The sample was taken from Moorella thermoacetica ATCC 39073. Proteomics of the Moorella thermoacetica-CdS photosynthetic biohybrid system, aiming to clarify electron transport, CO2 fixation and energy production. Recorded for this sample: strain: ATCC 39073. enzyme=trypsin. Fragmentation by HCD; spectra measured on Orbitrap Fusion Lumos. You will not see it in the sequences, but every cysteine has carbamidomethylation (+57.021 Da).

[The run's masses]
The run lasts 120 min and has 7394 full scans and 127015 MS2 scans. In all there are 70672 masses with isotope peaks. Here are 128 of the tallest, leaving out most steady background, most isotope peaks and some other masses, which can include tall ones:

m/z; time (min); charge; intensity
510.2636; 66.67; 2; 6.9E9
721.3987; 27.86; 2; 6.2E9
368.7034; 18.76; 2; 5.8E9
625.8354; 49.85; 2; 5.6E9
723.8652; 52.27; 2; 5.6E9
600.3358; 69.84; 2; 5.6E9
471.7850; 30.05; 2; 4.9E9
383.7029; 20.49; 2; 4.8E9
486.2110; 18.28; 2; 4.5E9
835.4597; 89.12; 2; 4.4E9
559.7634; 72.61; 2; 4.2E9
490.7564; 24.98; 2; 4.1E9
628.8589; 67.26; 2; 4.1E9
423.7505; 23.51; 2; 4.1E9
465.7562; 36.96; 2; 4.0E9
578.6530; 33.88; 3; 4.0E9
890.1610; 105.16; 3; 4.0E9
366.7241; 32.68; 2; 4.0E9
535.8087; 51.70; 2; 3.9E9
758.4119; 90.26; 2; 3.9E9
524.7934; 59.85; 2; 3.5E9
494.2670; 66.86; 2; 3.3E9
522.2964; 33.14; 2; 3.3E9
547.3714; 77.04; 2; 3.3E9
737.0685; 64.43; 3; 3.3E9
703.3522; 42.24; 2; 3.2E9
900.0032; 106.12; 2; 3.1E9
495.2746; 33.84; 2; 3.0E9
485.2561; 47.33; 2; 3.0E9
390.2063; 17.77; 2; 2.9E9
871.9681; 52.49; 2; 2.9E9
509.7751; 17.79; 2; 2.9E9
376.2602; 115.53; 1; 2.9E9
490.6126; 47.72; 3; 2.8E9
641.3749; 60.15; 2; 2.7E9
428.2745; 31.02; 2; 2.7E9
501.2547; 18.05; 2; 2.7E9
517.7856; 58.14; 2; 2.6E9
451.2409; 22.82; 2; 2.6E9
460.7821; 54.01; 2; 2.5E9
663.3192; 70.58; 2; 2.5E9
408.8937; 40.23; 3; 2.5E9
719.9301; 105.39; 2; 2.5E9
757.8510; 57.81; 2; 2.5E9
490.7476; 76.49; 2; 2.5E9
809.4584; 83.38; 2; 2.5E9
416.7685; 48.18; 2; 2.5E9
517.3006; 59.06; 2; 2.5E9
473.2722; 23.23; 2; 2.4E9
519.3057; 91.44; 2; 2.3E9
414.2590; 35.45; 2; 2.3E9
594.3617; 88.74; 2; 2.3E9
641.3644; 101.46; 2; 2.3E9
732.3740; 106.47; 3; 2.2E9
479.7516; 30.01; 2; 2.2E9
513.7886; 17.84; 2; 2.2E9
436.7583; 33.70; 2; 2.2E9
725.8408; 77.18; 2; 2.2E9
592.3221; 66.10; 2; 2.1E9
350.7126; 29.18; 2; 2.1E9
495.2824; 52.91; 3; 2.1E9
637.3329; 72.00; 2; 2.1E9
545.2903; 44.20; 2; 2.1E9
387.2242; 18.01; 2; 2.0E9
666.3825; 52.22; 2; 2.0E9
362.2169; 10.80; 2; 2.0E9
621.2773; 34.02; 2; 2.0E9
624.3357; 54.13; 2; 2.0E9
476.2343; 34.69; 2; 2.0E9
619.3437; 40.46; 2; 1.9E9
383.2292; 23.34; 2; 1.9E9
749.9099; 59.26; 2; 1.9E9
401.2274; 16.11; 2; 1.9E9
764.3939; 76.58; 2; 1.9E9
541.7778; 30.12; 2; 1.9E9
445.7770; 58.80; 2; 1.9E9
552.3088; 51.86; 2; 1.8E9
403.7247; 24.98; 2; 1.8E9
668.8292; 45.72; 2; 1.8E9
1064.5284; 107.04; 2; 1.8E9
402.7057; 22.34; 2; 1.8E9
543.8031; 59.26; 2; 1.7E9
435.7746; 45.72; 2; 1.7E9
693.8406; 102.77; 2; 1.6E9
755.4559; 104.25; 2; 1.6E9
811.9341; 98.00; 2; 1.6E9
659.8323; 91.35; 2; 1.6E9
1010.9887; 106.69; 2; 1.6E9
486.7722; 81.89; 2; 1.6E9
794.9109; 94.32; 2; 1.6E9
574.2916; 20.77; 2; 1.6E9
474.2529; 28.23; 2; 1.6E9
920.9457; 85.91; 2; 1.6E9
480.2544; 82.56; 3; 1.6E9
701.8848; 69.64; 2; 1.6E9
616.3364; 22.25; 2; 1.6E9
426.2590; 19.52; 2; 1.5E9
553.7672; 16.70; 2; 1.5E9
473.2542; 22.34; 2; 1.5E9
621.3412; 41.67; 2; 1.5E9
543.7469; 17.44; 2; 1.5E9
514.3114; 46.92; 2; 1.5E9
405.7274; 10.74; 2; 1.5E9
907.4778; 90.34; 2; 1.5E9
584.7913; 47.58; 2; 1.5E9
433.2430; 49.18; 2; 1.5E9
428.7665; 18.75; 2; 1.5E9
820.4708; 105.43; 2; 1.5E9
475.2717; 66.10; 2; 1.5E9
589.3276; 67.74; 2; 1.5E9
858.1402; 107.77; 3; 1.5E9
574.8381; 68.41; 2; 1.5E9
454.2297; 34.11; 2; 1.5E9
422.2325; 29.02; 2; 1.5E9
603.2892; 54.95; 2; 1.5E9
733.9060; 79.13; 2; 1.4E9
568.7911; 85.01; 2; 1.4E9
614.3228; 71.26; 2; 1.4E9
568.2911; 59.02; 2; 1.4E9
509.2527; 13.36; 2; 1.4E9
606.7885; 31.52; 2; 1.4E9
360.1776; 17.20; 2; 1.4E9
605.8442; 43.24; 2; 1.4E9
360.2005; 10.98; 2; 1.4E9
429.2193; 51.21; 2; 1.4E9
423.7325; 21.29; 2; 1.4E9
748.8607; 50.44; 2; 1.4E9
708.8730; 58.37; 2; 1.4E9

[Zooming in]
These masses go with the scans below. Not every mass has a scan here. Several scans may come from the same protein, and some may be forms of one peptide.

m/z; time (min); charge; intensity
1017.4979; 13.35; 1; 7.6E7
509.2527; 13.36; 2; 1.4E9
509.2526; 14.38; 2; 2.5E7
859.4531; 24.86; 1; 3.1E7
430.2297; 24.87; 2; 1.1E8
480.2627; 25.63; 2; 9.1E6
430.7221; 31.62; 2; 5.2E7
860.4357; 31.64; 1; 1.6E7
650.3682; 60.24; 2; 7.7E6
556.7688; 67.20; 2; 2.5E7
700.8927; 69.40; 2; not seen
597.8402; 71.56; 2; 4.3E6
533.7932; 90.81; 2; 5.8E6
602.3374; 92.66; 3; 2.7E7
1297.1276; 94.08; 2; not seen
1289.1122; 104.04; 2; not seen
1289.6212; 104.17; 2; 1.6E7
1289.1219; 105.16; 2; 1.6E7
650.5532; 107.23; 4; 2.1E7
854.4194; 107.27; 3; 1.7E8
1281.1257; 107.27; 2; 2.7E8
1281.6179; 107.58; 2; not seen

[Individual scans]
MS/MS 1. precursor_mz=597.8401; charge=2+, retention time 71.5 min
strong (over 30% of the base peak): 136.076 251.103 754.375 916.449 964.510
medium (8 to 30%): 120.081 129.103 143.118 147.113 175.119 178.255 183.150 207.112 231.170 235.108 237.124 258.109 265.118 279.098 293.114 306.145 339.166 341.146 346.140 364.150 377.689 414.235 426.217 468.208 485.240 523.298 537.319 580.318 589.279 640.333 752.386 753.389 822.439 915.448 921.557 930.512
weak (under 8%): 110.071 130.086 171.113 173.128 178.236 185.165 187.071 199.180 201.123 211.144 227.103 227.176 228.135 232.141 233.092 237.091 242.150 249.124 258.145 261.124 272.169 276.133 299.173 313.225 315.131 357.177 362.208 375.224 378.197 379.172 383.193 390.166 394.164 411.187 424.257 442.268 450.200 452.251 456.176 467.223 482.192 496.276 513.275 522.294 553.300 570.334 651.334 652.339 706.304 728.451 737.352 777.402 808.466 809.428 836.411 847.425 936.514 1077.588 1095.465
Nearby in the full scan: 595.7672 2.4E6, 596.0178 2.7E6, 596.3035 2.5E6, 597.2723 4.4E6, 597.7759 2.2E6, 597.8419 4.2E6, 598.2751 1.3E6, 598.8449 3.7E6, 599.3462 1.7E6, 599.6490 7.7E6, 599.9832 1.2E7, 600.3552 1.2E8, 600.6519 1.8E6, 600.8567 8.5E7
Identified fragments: 754.375 b7 | 964.510 b9 | 231.170 y2 | 426.217 b8^2+ | 377.689 b7^2+ | 414.235 b4 | 341.146 internal PEN | 640.333 b6 | 383.193 internal LGDP | 737.352 b7-NH3 | 456.176 internal DPEN | 1077.588 b10 | 936.514 a9
Best match: KLGDPENPLLV (99%)

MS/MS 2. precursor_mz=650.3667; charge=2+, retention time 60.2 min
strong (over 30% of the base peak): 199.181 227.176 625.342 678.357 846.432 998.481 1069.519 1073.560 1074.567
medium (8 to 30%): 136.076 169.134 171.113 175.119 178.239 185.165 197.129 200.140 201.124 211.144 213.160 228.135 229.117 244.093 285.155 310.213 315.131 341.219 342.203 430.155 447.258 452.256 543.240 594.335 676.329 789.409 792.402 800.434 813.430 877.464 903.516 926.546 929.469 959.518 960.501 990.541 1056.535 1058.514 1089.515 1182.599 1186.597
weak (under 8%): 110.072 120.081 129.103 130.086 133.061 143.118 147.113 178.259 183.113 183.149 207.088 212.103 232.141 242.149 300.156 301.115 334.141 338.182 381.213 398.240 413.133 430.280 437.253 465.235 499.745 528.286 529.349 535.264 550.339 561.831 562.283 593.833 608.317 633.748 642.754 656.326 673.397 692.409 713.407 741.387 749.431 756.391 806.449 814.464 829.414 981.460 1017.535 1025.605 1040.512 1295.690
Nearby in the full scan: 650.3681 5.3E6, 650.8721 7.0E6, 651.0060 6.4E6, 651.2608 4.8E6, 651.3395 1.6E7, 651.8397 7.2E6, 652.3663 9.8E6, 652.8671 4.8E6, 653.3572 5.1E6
Identified fragments: 199.181 a2 | 846.432 y8 | 227.176 b2 | 1073.560 y10 | 341.219 b3 | 959.518 y9 | 676.329 y6 | 594.335 y11^2+ isotope | 789.409 y7 | 285.155 internal NLG | 1056.535 y10-NH3 | 447.258 y4 | 129.103 y1-H2O | 593.833 y11^2+ | 147.113 y1 | 562.283 y5 | 398.240 internal LNLG | 829.414 y8-NH3 | 130.086 y1-NH3
Best match: ILNLGLNDNSVK (99%)

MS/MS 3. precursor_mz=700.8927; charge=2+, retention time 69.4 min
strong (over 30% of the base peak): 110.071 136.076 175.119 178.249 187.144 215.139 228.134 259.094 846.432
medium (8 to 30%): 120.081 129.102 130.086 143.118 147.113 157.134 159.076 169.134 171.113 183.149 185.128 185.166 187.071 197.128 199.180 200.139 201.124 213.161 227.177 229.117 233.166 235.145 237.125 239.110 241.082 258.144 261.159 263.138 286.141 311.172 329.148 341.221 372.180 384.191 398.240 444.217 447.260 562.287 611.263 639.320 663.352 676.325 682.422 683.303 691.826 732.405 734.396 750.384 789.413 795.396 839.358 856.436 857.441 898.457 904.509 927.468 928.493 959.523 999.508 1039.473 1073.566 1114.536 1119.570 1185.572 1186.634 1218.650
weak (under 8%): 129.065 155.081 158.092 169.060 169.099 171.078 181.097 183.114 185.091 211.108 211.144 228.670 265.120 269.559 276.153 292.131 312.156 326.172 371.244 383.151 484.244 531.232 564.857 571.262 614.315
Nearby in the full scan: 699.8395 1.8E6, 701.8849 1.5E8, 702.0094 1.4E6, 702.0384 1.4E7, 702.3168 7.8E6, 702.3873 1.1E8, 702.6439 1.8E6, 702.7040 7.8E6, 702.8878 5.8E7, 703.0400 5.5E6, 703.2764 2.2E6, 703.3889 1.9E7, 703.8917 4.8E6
Compared with scan 2, this peptide measures about 101.05 Da heavier. Shared peaks include scan 2's y1, y4, y5, y6, y7, y8, y9 and y10.
Identified fragments: 187.144 a2 | 846.432 y8 | 215.139 b2 | 1073.566 y10 | 1186.634 y11 | 959.523 y9 | 676.325 y6 | 129.102 y1-H2O | 130.086 y1-NH3 | 147.113 y1 | 197.128 b2-H2O | 789.413 y7 | 447.260 y4 | 398.240 internal LNLG | 562.287 y5 | 341.221 internal ILN
Best match: TILNLGLNDNSVK (99%)

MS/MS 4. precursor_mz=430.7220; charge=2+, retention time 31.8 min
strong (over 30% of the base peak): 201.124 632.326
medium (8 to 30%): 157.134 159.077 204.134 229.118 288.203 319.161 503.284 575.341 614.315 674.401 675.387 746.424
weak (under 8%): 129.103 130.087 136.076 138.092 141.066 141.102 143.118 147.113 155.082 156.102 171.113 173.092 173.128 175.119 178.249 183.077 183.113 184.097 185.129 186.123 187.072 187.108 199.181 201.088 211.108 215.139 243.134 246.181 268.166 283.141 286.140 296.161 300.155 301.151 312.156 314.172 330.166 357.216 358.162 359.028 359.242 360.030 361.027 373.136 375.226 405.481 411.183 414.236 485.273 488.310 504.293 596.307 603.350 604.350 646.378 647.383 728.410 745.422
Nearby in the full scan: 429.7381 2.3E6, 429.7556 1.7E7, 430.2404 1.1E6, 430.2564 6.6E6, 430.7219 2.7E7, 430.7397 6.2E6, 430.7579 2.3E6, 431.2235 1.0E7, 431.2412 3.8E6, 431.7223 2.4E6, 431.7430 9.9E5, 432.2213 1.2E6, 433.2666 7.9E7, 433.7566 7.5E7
Identified fragments: 201.124 a2 | 632.326 y6 | 319.161 y3 | 204.134 y2 | 503.284 y5 | 229.118 b2 | 614.315 y6-H2O | 157.134 internal AI-CO | 129.103 y1-H2O | 185.129 internal AI | 147.113 y1 | 330.166 a3 | 201.088 internal EA | 301.151 y3-H2O | 186.123 y2-H2O | 243.134 internal LE | 358.162 b3 | 130.087 y1-NH3 | 173.092 internal EA-CO | 215.139 internal LE-CO | 183.077 internal EA-H2O | 296.161 internal LEA-H2O | 414.236 y4-H2O | 187.108 y2-NH3 | 286.140 internal IN(deam)G | 211.108 b2-H2O | 314.172 internal LEA | 300.155 internal AIN(deam)
Best match: DLEAIN(deam)GK (99%)

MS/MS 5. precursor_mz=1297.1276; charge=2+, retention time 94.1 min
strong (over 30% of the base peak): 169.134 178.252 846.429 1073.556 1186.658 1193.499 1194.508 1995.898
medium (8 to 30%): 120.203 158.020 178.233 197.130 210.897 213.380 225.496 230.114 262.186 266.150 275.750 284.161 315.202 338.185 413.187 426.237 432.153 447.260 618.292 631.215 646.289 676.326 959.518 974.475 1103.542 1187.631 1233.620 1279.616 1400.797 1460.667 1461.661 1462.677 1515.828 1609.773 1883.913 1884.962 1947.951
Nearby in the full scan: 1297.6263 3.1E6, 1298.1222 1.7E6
Identified fragments: 846.429 y8 | 1186.658 y11 | 1073.556 y10 | 974.475 y18^2+ | 959.518 y9 | 284.161 internal PVS | 1947.951 y18 | 315.202 y3-H2O | 676.326 y6 | 266.150 internal PVS-H2O | 1400.797 y13 | 646.289 b7 | 1515.828 y14 | 618.292 a7 | 447.260 y4
Best match: SGAPVSM(ox)PGM(ox)MDTILNLGLNDNSVK (45%); else SGAPVSM(ox)PGMM(ox)DTILNLGLNDNSVK (45%)

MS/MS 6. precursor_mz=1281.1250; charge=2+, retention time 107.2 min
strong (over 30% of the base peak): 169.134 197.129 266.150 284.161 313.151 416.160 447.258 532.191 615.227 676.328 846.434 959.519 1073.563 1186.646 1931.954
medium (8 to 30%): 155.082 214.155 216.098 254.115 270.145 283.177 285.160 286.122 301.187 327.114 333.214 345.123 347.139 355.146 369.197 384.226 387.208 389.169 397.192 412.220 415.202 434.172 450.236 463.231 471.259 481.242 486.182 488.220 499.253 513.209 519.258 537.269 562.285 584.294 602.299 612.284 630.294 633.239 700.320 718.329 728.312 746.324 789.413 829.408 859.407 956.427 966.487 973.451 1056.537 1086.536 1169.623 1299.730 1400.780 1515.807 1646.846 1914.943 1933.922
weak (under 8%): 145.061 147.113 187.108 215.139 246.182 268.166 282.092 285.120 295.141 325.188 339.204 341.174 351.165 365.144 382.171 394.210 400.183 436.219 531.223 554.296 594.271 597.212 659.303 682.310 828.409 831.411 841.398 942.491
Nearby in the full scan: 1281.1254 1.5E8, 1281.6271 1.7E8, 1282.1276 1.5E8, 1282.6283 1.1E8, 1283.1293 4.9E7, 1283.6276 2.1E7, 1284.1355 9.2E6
Against scan 3, this peptide measures about 1160.46 Da heavier. The peaks in common include that scan's y4, y5, y6, y7, y8, y9, y10 and y11.
Identified fragments: 846.434 y8 | 284.161 internal PVS | 266.150 internal PVS-H2O | 532.191 internal PGMMD | 1073.563 y10 | 1186.646 y11 | 1931.954 y18 | 959.519 y9 | 676.328 y6 | 447.258 y4 | 313.151 b4 | 286.122 internal MPG | 602.299 a7 | 412.220 b5 | 499.253 b6 | 612.284 b7-H2O | 415.202 internal PVSM | 630.294 b7 | 1400.780 y13 | 562.285 y5 | 789.413 y7 | 633.239 internal PGMMDT | 384.226 a5 | 481.242 b6-H2O | 216.098 b3 | 1515.807 y14 | 1056.537 y10-NH3 | 1299.730 y12 | 1914.943 y18-NH3 | 333.214 y3 | 966.487 y18^2+ | 1646.846 y15 | 829.408 y8-NH3 | 471.259 a6 | 1169.623 y11-NH3 | 147.113 y1 | 659.303 y6-NH3 | 400.183 internal GLND | 394.210 b5-H2O | 942.491 y9-NH3 | 325.188 internal GAPV | 268.166 internal APV | 246.182 y2 | 145.061 b2 | 295.141 b4-H2O
Best match: SGAPVSMPGMMDTILNLGLNDNSVK (99%)

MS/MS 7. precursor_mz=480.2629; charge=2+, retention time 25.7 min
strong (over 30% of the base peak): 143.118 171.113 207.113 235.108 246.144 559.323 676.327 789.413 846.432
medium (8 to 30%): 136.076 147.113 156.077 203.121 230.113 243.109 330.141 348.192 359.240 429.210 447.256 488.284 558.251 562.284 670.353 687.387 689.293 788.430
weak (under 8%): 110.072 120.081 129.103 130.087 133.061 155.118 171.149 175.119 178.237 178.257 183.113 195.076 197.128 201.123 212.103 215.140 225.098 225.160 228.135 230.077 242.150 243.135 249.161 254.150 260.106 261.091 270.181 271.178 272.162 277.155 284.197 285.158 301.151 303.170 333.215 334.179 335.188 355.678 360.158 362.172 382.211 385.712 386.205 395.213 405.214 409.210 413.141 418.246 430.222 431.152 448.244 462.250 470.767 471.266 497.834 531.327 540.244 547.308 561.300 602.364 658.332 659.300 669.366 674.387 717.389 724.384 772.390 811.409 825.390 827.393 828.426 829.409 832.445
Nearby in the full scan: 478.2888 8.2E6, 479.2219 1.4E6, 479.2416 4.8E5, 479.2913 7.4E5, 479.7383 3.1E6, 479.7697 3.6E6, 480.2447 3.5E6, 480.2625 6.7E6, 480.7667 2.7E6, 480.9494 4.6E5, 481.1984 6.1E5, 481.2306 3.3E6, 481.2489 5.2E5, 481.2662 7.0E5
Compared with scan 2, the neutral mass is about 340.21 Da lighter. Shared peaks include that scan's y1, y4, y5, y6, y7 and y8.
Identified fragments: 846.432 y8 | 143.118 a2 | 676.327 y6 | 171.113 b2 | 789.413 y7 | 562.284 y5 | 447.256 y4 | 147.113 y1 | 659.300 y6-NH3 | 829.409 y8-NH3 | 129.103 y1-H2O | 130.087 y1-NH3 | 333.215 y3 | 395.213 y7^2+ | 828.426 y8-H2O | 431.152 internal NDNS | 284.197 b3 | 386.205 y7-H2O^2+ | 228.135 internal LN | 772.390 y7-NH3 | 285.158 internal GLN | 230.077 internal ND | 301.151 internal NSV
Best match: LGLNDNSVK (99%)

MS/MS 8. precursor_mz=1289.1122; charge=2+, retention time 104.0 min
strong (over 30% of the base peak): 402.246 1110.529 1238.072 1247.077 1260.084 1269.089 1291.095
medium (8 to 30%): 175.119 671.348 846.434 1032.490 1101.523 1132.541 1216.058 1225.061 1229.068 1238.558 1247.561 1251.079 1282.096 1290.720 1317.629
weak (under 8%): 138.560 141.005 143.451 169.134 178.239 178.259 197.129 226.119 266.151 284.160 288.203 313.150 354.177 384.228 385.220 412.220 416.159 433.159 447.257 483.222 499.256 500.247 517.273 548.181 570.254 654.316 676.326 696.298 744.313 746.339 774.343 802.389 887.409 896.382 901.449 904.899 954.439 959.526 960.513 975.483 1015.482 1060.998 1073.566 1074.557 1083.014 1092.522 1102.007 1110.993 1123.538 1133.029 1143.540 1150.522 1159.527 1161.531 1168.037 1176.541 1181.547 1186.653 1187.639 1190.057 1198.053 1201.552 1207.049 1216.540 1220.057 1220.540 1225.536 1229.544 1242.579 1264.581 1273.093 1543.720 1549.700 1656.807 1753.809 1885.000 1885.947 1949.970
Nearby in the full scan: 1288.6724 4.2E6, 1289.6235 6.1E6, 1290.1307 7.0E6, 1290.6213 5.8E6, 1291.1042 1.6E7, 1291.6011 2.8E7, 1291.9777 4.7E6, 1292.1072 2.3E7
Identified fragments: 846.434 y8 | 1073.566 y10 | 1186.653 y11 | 959.526 y9 | 676.326 y6 | 313.150 b4 | 1133.029 y21^2+ | 447.257 y4 | 499.256 b6 | 384.228 a5 | 412.220 b5
Best match: SGAPVSMPGMM(ox)DTILNLGLNDNSVK (35%); else SGAPVSM(ox)PGMMDTILNLGLNDNSVK (30%); else SGAPVSMPGM(ox)MDTILNLGLNDNSVK (25%)

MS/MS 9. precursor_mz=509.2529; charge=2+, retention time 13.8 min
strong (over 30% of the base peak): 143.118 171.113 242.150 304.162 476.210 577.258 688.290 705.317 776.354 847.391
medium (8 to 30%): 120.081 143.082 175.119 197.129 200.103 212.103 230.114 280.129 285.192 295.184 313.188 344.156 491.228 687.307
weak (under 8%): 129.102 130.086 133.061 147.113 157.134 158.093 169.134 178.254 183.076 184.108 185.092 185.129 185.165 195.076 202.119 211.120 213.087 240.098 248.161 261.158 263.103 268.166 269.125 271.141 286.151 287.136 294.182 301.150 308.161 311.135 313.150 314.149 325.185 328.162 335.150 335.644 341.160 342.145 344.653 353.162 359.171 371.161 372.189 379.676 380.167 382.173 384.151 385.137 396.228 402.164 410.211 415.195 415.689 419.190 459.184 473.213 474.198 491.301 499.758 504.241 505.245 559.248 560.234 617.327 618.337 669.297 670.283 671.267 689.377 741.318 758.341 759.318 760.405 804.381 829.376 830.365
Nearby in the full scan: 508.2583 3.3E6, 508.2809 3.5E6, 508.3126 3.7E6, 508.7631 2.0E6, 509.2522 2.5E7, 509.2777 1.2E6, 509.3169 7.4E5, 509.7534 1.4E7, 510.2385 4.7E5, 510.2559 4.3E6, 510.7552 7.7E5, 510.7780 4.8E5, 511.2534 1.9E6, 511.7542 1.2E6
Identified fragments: 143.118 a2 | 847.391 y8 | 304.162 y2 | 776.354 y7 | 577.258 y5 | 705.317 y6 | 242.150 b3 | 171.113 b2 | 476.210 y4 | 688.290 y6-NH3 | 687.307 y6-H2O | 175.119 y1 | 344.156 y6-H2O^2+ | 143.082 internal AA | 280.129 y5-H2O^2+ | 313.188 b4 | 200.103 internal AQ | 285.192 a4 | 230.114 internal QT | 212.103 internal QT-H2O | 758.341 y7-H2O | 830.365 y8-NH3 | 829.376 y8-H2O | 271.141 internal AAQ | 379.676 y7-H2O^2+ | 415.195 y8-H2O^2+ | 559.248 y5-H2O | 353.162 y6^2+ | 419.190 y3 | 560.234 y5-NH3 | 344.653 y6-NH3^2+ | 380.167 y7-NH3^2+ | 202.119 internal QT-CO | 287.136 y2-NH3 | 286.151 y2-H2O | 402.164 y3-NH3 | 185.129 internal LA | 157.134 internal LA-CO | 301.150 internal AQT | 158.093 y1-NH3 | 459.184 y4-NH3 | 372.189 internal AAQT | 415.689 y8-NH3^2+
Best match: GLAAQTGDER (99%)

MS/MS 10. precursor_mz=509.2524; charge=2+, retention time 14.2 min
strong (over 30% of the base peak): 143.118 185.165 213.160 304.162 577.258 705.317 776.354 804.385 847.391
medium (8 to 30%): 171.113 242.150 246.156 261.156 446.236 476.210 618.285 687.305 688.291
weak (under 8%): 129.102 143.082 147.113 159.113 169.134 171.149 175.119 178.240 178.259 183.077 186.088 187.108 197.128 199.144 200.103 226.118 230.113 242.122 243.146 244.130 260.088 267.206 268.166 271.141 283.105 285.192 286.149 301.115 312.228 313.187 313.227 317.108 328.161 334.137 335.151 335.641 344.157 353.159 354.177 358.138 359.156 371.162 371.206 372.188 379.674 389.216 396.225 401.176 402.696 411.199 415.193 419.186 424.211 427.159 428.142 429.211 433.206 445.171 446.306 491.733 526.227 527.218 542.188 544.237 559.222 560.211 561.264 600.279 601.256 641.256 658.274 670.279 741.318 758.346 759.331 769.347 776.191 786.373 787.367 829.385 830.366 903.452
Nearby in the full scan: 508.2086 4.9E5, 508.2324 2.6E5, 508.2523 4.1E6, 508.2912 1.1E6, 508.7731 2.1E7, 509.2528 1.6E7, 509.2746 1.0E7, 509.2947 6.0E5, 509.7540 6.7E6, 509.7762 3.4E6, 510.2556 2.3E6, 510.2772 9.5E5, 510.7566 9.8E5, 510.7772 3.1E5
Same precursor as scan 9 and at about the same time. The peaks in common include that scan's y2, y3, y4, y5, y6, y6^2+, y7 and y8.
Identified fragments: 705.317 y6 | 304.162 y2 | 143.118 a2 | 577.258 y5 | 776.354 y7 | 847.391 y8 | 242.150 b3 | 171.113 b2 | 476.210 y4 | 688.291 y6-NH3 | 687.305 y6-H2O | 344.157 y6-H2O^2+ | 175.119 y1 | 313.187 b4 | 143.082 internal AA | 419.186 y3 | 200.103 internal AQ | 285.192 a4 | 379.674 y7-H2O^2+ | 353.159 y6^2+ | 415.193 y8-H2O^2+ | 372.188 internal AAQT | 271.141 internal AAQ | 829.385 y8-H2O | 758.346 y7-H2O | 830.366 y8-NH3 | 401.176 y3-H2O | 759.331 y7-NH3 | 286.149 y2-H2O | 230.113 internal QT
Best match: GLAAQTGDER (99%)
Looks chimeric with: LVVSGDGQNK, 2+, precursor 508.77. Ions: 147.113 y1 | 213.160 b2 | 261.156 y2 | 312.228 b3 | 389.216 y3 | 446.236 y4 | 561.264 y5 | 618.285 y6 | 804.385 y8 | 903.452 y9

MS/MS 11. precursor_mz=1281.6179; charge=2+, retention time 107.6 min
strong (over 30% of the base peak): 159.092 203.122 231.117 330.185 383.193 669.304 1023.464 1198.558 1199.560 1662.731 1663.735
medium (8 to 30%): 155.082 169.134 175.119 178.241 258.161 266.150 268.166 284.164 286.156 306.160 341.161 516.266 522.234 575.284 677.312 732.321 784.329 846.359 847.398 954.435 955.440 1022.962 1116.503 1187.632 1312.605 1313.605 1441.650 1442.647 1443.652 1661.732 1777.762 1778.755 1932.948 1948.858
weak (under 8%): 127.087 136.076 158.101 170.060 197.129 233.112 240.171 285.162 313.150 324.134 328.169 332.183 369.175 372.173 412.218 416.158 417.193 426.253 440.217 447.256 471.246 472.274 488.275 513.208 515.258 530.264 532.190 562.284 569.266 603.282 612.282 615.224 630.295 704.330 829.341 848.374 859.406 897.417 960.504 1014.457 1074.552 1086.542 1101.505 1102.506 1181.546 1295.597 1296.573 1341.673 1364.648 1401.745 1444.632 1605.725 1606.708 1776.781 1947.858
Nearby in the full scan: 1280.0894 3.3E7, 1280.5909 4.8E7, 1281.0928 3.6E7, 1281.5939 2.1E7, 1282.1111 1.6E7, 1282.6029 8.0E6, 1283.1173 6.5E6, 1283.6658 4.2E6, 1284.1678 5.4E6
Against scan 6, this peptide measures about 0.99 Da heavier. The peaks in common include scan 6's b4, b5, b7, y4 and y5. Shifted by that mass: that scan's y6 to 677.312, y9 to 960.504, y10 to 1074.552, y11 to 1187.632, y13 to 1401.745.
Identified fragments: 1932.948 y18 | 677.312 y6 | 1187.632 y11 | 1074.552 y10 | 960.504 y9 | 562.284 y5 | 630.295 b7 | 412.218 b5 | 313.150 b4 | 612.282 b7-H2O | 1401.745 y13 | 447.256 y4
Best match: SGAPVSMPGMMDTILNLGLN(deam)DNSVK (50%)

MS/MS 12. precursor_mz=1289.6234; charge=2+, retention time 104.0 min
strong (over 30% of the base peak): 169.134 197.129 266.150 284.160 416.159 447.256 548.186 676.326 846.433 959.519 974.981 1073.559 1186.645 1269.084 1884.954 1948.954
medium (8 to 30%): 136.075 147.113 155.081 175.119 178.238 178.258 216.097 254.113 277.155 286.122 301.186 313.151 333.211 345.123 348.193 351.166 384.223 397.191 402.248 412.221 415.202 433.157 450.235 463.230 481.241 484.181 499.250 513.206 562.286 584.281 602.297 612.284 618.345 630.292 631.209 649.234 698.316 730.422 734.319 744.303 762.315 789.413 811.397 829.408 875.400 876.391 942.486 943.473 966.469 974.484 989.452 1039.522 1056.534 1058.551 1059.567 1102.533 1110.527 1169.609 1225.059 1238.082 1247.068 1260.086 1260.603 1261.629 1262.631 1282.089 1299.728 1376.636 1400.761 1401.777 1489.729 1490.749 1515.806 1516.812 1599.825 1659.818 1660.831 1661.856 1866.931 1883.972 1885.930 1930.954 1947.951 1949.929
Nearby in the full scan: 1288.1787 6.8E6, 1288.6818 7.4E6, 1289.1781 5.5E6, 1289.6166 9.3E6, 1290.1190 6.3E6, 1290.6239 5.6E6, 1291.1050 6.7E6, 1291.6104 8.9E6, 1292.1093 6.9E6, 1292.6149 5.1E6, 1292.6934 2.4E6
Identified fragments: 846.433 y8 | 284.160 internal PVS | 1073.559 y10 | 1186.645 y11 | 266.150 internal PVS-H2O | 974.981 y18^2+ isotope | 959.519 y9 | 676.326 y6 | 1948.954 y18 isotope | 548.186 internal PGMM(ox)D | 447.256 y4 | 313.151 b4 | 433.157 internal PGMM(ox) | 974.484 y18^2+ | 415.202 internal PVSM | 602.297 a7 | 562.286 y5 | 612.284 b7-H2O | 789.413 y7 | 499.250 b6 | 412.221 b5 | 1400.761 y13 | 942.486 y9-NH3 | 1516.812 y14 isotope | 481.241 b6-H2O | 630.292 b7 | 1299.728 y12 | 1056.534 y10-NH3 | 384.223 a5 | 1169.609 y11-NH3 | 1515.806 y14 | 333.211 y3 | 829.408 y8-NH3 | 286.122 internal MPG | 147.113 y1 | 216.097 b3 | 649.234 internal PGMM(ox)DT | 1947.951 y18
Best match: SGAPVSMPGMM(ox)DTILNLGLNDNSVK via the M+1 peak (60%); else SGAPVSMPGM(ox)MDTILNLGLNDNSVK via the M+1 peak (40%)

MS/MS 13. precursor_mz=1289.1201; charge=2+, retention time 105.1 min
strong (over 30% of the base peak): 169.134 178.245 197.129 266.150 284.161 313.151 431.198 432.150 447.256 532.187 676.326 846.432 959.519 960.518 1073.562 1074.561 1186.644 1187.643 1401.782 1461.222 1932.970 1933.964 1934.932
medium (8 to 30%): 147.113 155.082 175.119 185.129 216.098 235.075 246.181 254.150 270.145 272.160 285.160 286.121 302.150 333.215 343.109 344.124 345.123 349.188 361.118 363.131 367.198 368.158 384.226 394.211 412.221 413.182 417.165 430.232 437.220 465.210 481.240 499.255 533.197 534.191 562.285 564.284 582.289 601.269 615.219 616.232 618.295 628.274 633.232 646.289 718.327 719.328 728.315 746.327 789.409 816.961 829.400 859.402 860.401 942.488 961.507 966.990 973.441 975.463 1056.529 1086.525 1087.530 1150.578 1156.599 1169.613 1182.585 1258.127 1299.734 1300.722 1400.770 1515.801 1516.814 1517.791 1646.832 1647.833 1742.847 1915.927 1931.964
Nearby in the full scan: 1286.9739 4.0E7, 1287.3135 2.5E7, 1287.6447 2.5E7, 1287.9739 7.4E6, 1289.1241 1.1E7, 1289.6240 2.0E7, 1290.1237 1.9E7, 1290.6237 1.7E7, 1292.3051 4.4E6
Against scan 6, the neutral mass is about 15.99 Da heavier. The peaks in common include that scan's y9, y10, y11, y12, y13, y14, y15 and y18. Shifted by that mass: scan 6's b7 to 646.289.
Identified fragments: 846.432 y8 | 284.161 internal PVS | 1074.561 y10 isotope | 1187.643 y11 isotope | 1073.562 y10 | 447.256 y4 | 960.518 y9 isotope | 1186.644 y11 | 959.519 y9 | 676.326 y6 | 266.150 internal PVS-H2O | 431.198 internal PVSM(ox) | 313.151 b4 | 532.187 internal PGMMD | 562.285 y5 | 412.221 b5 | 646.289 b7 | 789.409 y7 | 1647.833 y15 isotope | 1516.814 y14 isotope | 1931.964 y18 | 1056.529 y10-NH3 | 286.121 internal PGM | 618.295 a7 | 628.274 b7-H2O | 1400.770 y13 | 499.255 b6 | 333.215 y3 | 1299.734 y12 | 384.226 a5 | 147.113 y1 | 1169.613 y11-NH3 | 582.289 b7-CH4SO | 216.098 b3 | 417.165 internal PGMM | 1515.801 y14 | 942.488 y9-NH3 | 1646.832 y15 | 481.240 b6-H2O | 829.400 y8-NH3 | 394.211 b5-H2O | 430.232 y4-NH3 | 246.181 y2
Best match: SGAPVSM(ox)PGMMDTILNLGLNDNSVK (99%)

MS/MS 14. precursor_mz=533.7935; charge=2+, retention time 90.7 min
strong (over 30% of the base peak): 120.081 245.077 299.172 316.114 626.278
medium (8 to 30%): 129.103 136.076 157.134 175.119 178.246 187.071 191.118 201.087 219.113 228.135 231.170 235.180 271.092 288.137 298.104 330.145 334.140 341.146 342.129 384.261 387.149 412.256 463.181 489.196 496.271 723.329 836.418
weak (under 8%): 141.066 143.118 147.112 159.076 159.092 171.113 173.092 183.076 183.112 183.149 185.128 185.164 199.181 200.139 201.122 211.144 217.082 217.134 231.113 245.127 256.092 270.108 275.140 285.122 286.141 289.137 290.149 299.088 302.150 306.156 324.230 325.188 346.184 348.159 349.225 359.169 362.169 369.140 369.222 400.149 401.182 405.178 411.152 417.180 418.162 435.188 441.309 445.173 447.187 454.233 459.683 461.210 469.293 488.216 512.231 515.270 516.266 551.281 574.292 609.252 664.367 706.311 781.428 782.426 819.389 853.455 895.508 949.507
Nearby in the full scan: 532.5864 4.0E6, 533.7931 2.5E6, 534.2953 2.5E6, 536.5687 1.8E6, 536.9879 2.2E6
Compared with scan 1, this peptide measures about 128.09 Da lighter. Recurring here: that scan's y2. Moved by the same mass: that scan's b4 to 286.141 (b3 here), b6 to 512.231 (b5 here), b7 to 626.278 (b6 here), b9 to 836.418 (b8 here), b10 to 949.507 (b9 here).
Identified fragments: 626.278 b6 | 836.418 b8 | 723.329 b7 | 231.170 y2 | 819.389 b8-NH3 | 512.231 b5 | 609.252 b6-NH3 | 706.311 b7-NH3 | 143.118 a2 | 441.309 y4 | 286.141 b3 | 171.113 b2 | 949.507 b9
Best match: LGDPENPLLV (99%)

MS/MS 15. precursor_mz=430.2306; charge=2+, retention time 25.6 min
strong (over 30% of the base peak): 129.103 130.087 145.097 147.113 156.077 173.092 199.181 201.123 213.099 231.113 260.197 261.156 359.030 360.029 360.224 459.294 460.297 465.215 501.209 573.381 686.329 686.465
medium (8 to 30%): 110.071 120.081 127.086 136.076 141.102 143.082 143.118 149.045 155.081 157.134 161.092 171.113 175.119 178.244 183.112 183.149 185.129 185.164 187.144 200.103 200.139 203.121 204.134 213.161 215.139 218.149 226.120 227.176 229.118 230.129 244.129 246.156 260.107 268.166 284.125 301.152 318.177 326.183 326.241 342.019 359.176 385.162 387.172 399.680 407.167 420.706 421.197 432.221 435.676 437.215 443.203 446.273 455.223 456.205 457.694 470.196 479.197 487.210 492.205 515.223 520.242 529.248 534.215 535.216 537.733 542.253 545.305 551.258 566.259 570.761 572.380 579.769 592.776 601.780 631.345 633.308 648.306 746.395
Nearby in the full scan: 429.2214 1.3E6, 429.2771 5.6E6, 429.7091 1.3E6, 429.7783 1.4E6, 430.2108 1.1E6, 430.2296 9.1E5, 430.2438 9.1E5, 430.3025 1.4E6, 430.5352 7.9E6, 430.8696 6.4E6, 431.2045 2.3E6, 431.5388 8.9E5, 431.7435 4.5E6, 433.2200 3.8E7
Against scan 4, the neutral mass is about 0.98 Da lighter. Recurring here: that scan's b2, y1 and y2. Moved by the same mass: scan 4's y3 to 318.177, y6 to 631.345.
Identified fragments: 147.113 y1 | 129.103 y1-H2O | 201.123 a2 | 130.087 y1-NH3 | 631.345 y6 | 204.134 y2 | 318.177 y3 | 301.152 y3-NH3 | 229.118 b2
Best match: DLEAINGK (90%)

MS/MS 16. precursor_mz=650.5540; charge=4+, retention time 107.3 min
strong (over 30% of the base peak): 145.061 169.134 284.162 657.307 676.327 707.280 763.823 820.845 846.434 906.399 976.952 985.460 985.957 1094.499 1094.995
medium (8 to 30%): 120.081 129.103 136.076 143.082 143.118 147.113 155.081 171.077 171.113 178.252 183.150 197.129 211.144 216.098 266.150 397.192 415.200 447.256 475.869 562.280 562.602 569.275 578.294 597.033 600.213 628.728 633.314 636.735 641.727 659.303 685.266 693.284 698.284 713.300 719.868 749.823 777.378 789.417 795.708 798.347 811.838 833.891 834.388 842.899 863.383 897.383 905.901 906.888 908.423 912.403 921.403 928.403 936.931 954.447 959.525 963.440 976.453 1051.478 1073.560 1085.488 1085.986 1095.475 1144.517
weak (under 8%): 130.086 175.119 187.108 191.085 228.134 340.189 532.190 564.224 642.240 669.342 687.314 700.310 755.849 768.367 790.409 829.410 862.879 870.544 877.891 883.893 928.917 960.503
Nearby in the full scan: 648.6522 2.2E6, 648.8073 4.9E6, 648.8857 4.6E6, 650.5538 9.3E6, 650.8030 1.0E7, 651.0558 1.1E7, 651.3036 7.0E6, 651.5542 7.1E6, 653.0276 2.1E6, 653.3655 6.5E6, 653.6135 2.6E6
Identified fragments: none made
Best match: no reliable match

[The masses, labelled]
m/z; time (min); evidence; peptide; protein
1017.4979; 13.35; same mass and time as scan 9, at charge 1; GLAAQTGDER; Pyruvate, phosphate dikinase (Q2RKV2)
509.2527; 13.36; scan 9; GLAAQTGDER; Pyruvate, phosphate dikinase (Q2RKV2)
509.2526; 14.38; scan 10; GLAAQTGDER; Pyruvate, phosphate dikinase (Q2RKV2)
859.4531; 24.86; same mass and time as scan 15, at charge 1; DLEAINGK; Pyruvate, phosphate dikinase (Q2RKV2)
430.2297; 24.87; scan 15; DLEAINGK; Pyruvate, phosphate dikinase (Q2RKV2)
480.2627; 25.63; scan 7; LGLNDNSVK; Pyruvate, phosphate dikinase (Q2RKV2)
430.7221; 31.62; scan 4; DLEAIN(deam)GK; Pyruvate, phosphate dikinase (Q2RKV2)
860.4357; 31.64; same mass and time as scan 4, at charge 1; DLEAIN(deam)GK; Pyruvate, phosphate dikinase (Q2RKV2)
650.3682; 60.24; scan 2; ILNLGLNDNSVK; Pyruvate, phosphate dikinase (Q2RKV2)
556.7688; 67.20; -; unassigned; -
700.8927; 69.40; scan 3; TILNLGLNDNSVK; Pyruvate, phosphate dikinase (Q2RKV2)
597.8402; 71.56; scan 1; KLGDPENPLLV; Pyruvate, phosphate dikinase (Q2RKV2)
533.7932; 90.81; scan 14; LGDPENPLLV; Pyruvate, phosphate dikinase (Q2RKV2)
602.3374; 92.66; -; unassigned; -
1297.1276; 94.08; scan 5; SGAPVSM(ox)PGM(ox)MDTILNLGLNDNSVK (site uncertain); Pyruvate, phosphate dikinase (Q2RKV2)
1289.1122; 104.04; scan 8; SGAPVSMPGMM(ox)DTILNLGLNDNSVK (site uncertain); Pyruvate, phosphate dikinase (Q2RKV2)
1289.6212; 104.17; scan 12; SGAPVSMPGMM(ox)DTILNLGLNDNSVK via the M+1 peak (site uncertain); Pyruvate, phosphate dikinase (Q2RKV2)
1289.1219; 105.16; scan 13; SGAPVSM(ox)PGMMDTILNLGLNDNSVK; Pyruvate, phosphate dikinase (Q2RKV2)
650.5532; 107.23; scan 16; unassigned; -
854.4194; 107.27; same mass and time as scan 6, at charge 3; SGAPVSMPGMMDTILNLGLNDNSVK; Pyruvate, phosphate dikinase (Q2RKV2)
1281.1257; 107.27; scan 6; SGAPVSMPGMMDTILNLGLNDNSVK; Pyruvate, phosphate dikinase (Q2RKV2)
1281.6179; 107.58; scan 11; SGAPVSMPGMMDTILNLGLN(deam)DNSVK (uncertain); Pyruvate, phosphate dikinase (Q2RKV2), if the peptide is right

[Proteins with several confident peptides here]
- Scans 1, 2, 3, 4, 5, 6, 7, 8, 9, 10, 12, 13, 14 and 15: 8 peptides of Pyruvate, phosphate dikinase (Moth_0607, Q2RKV2). These scans cover residues 73-91 and 95-129 of its 884 residues. Scan 11 may belong here too.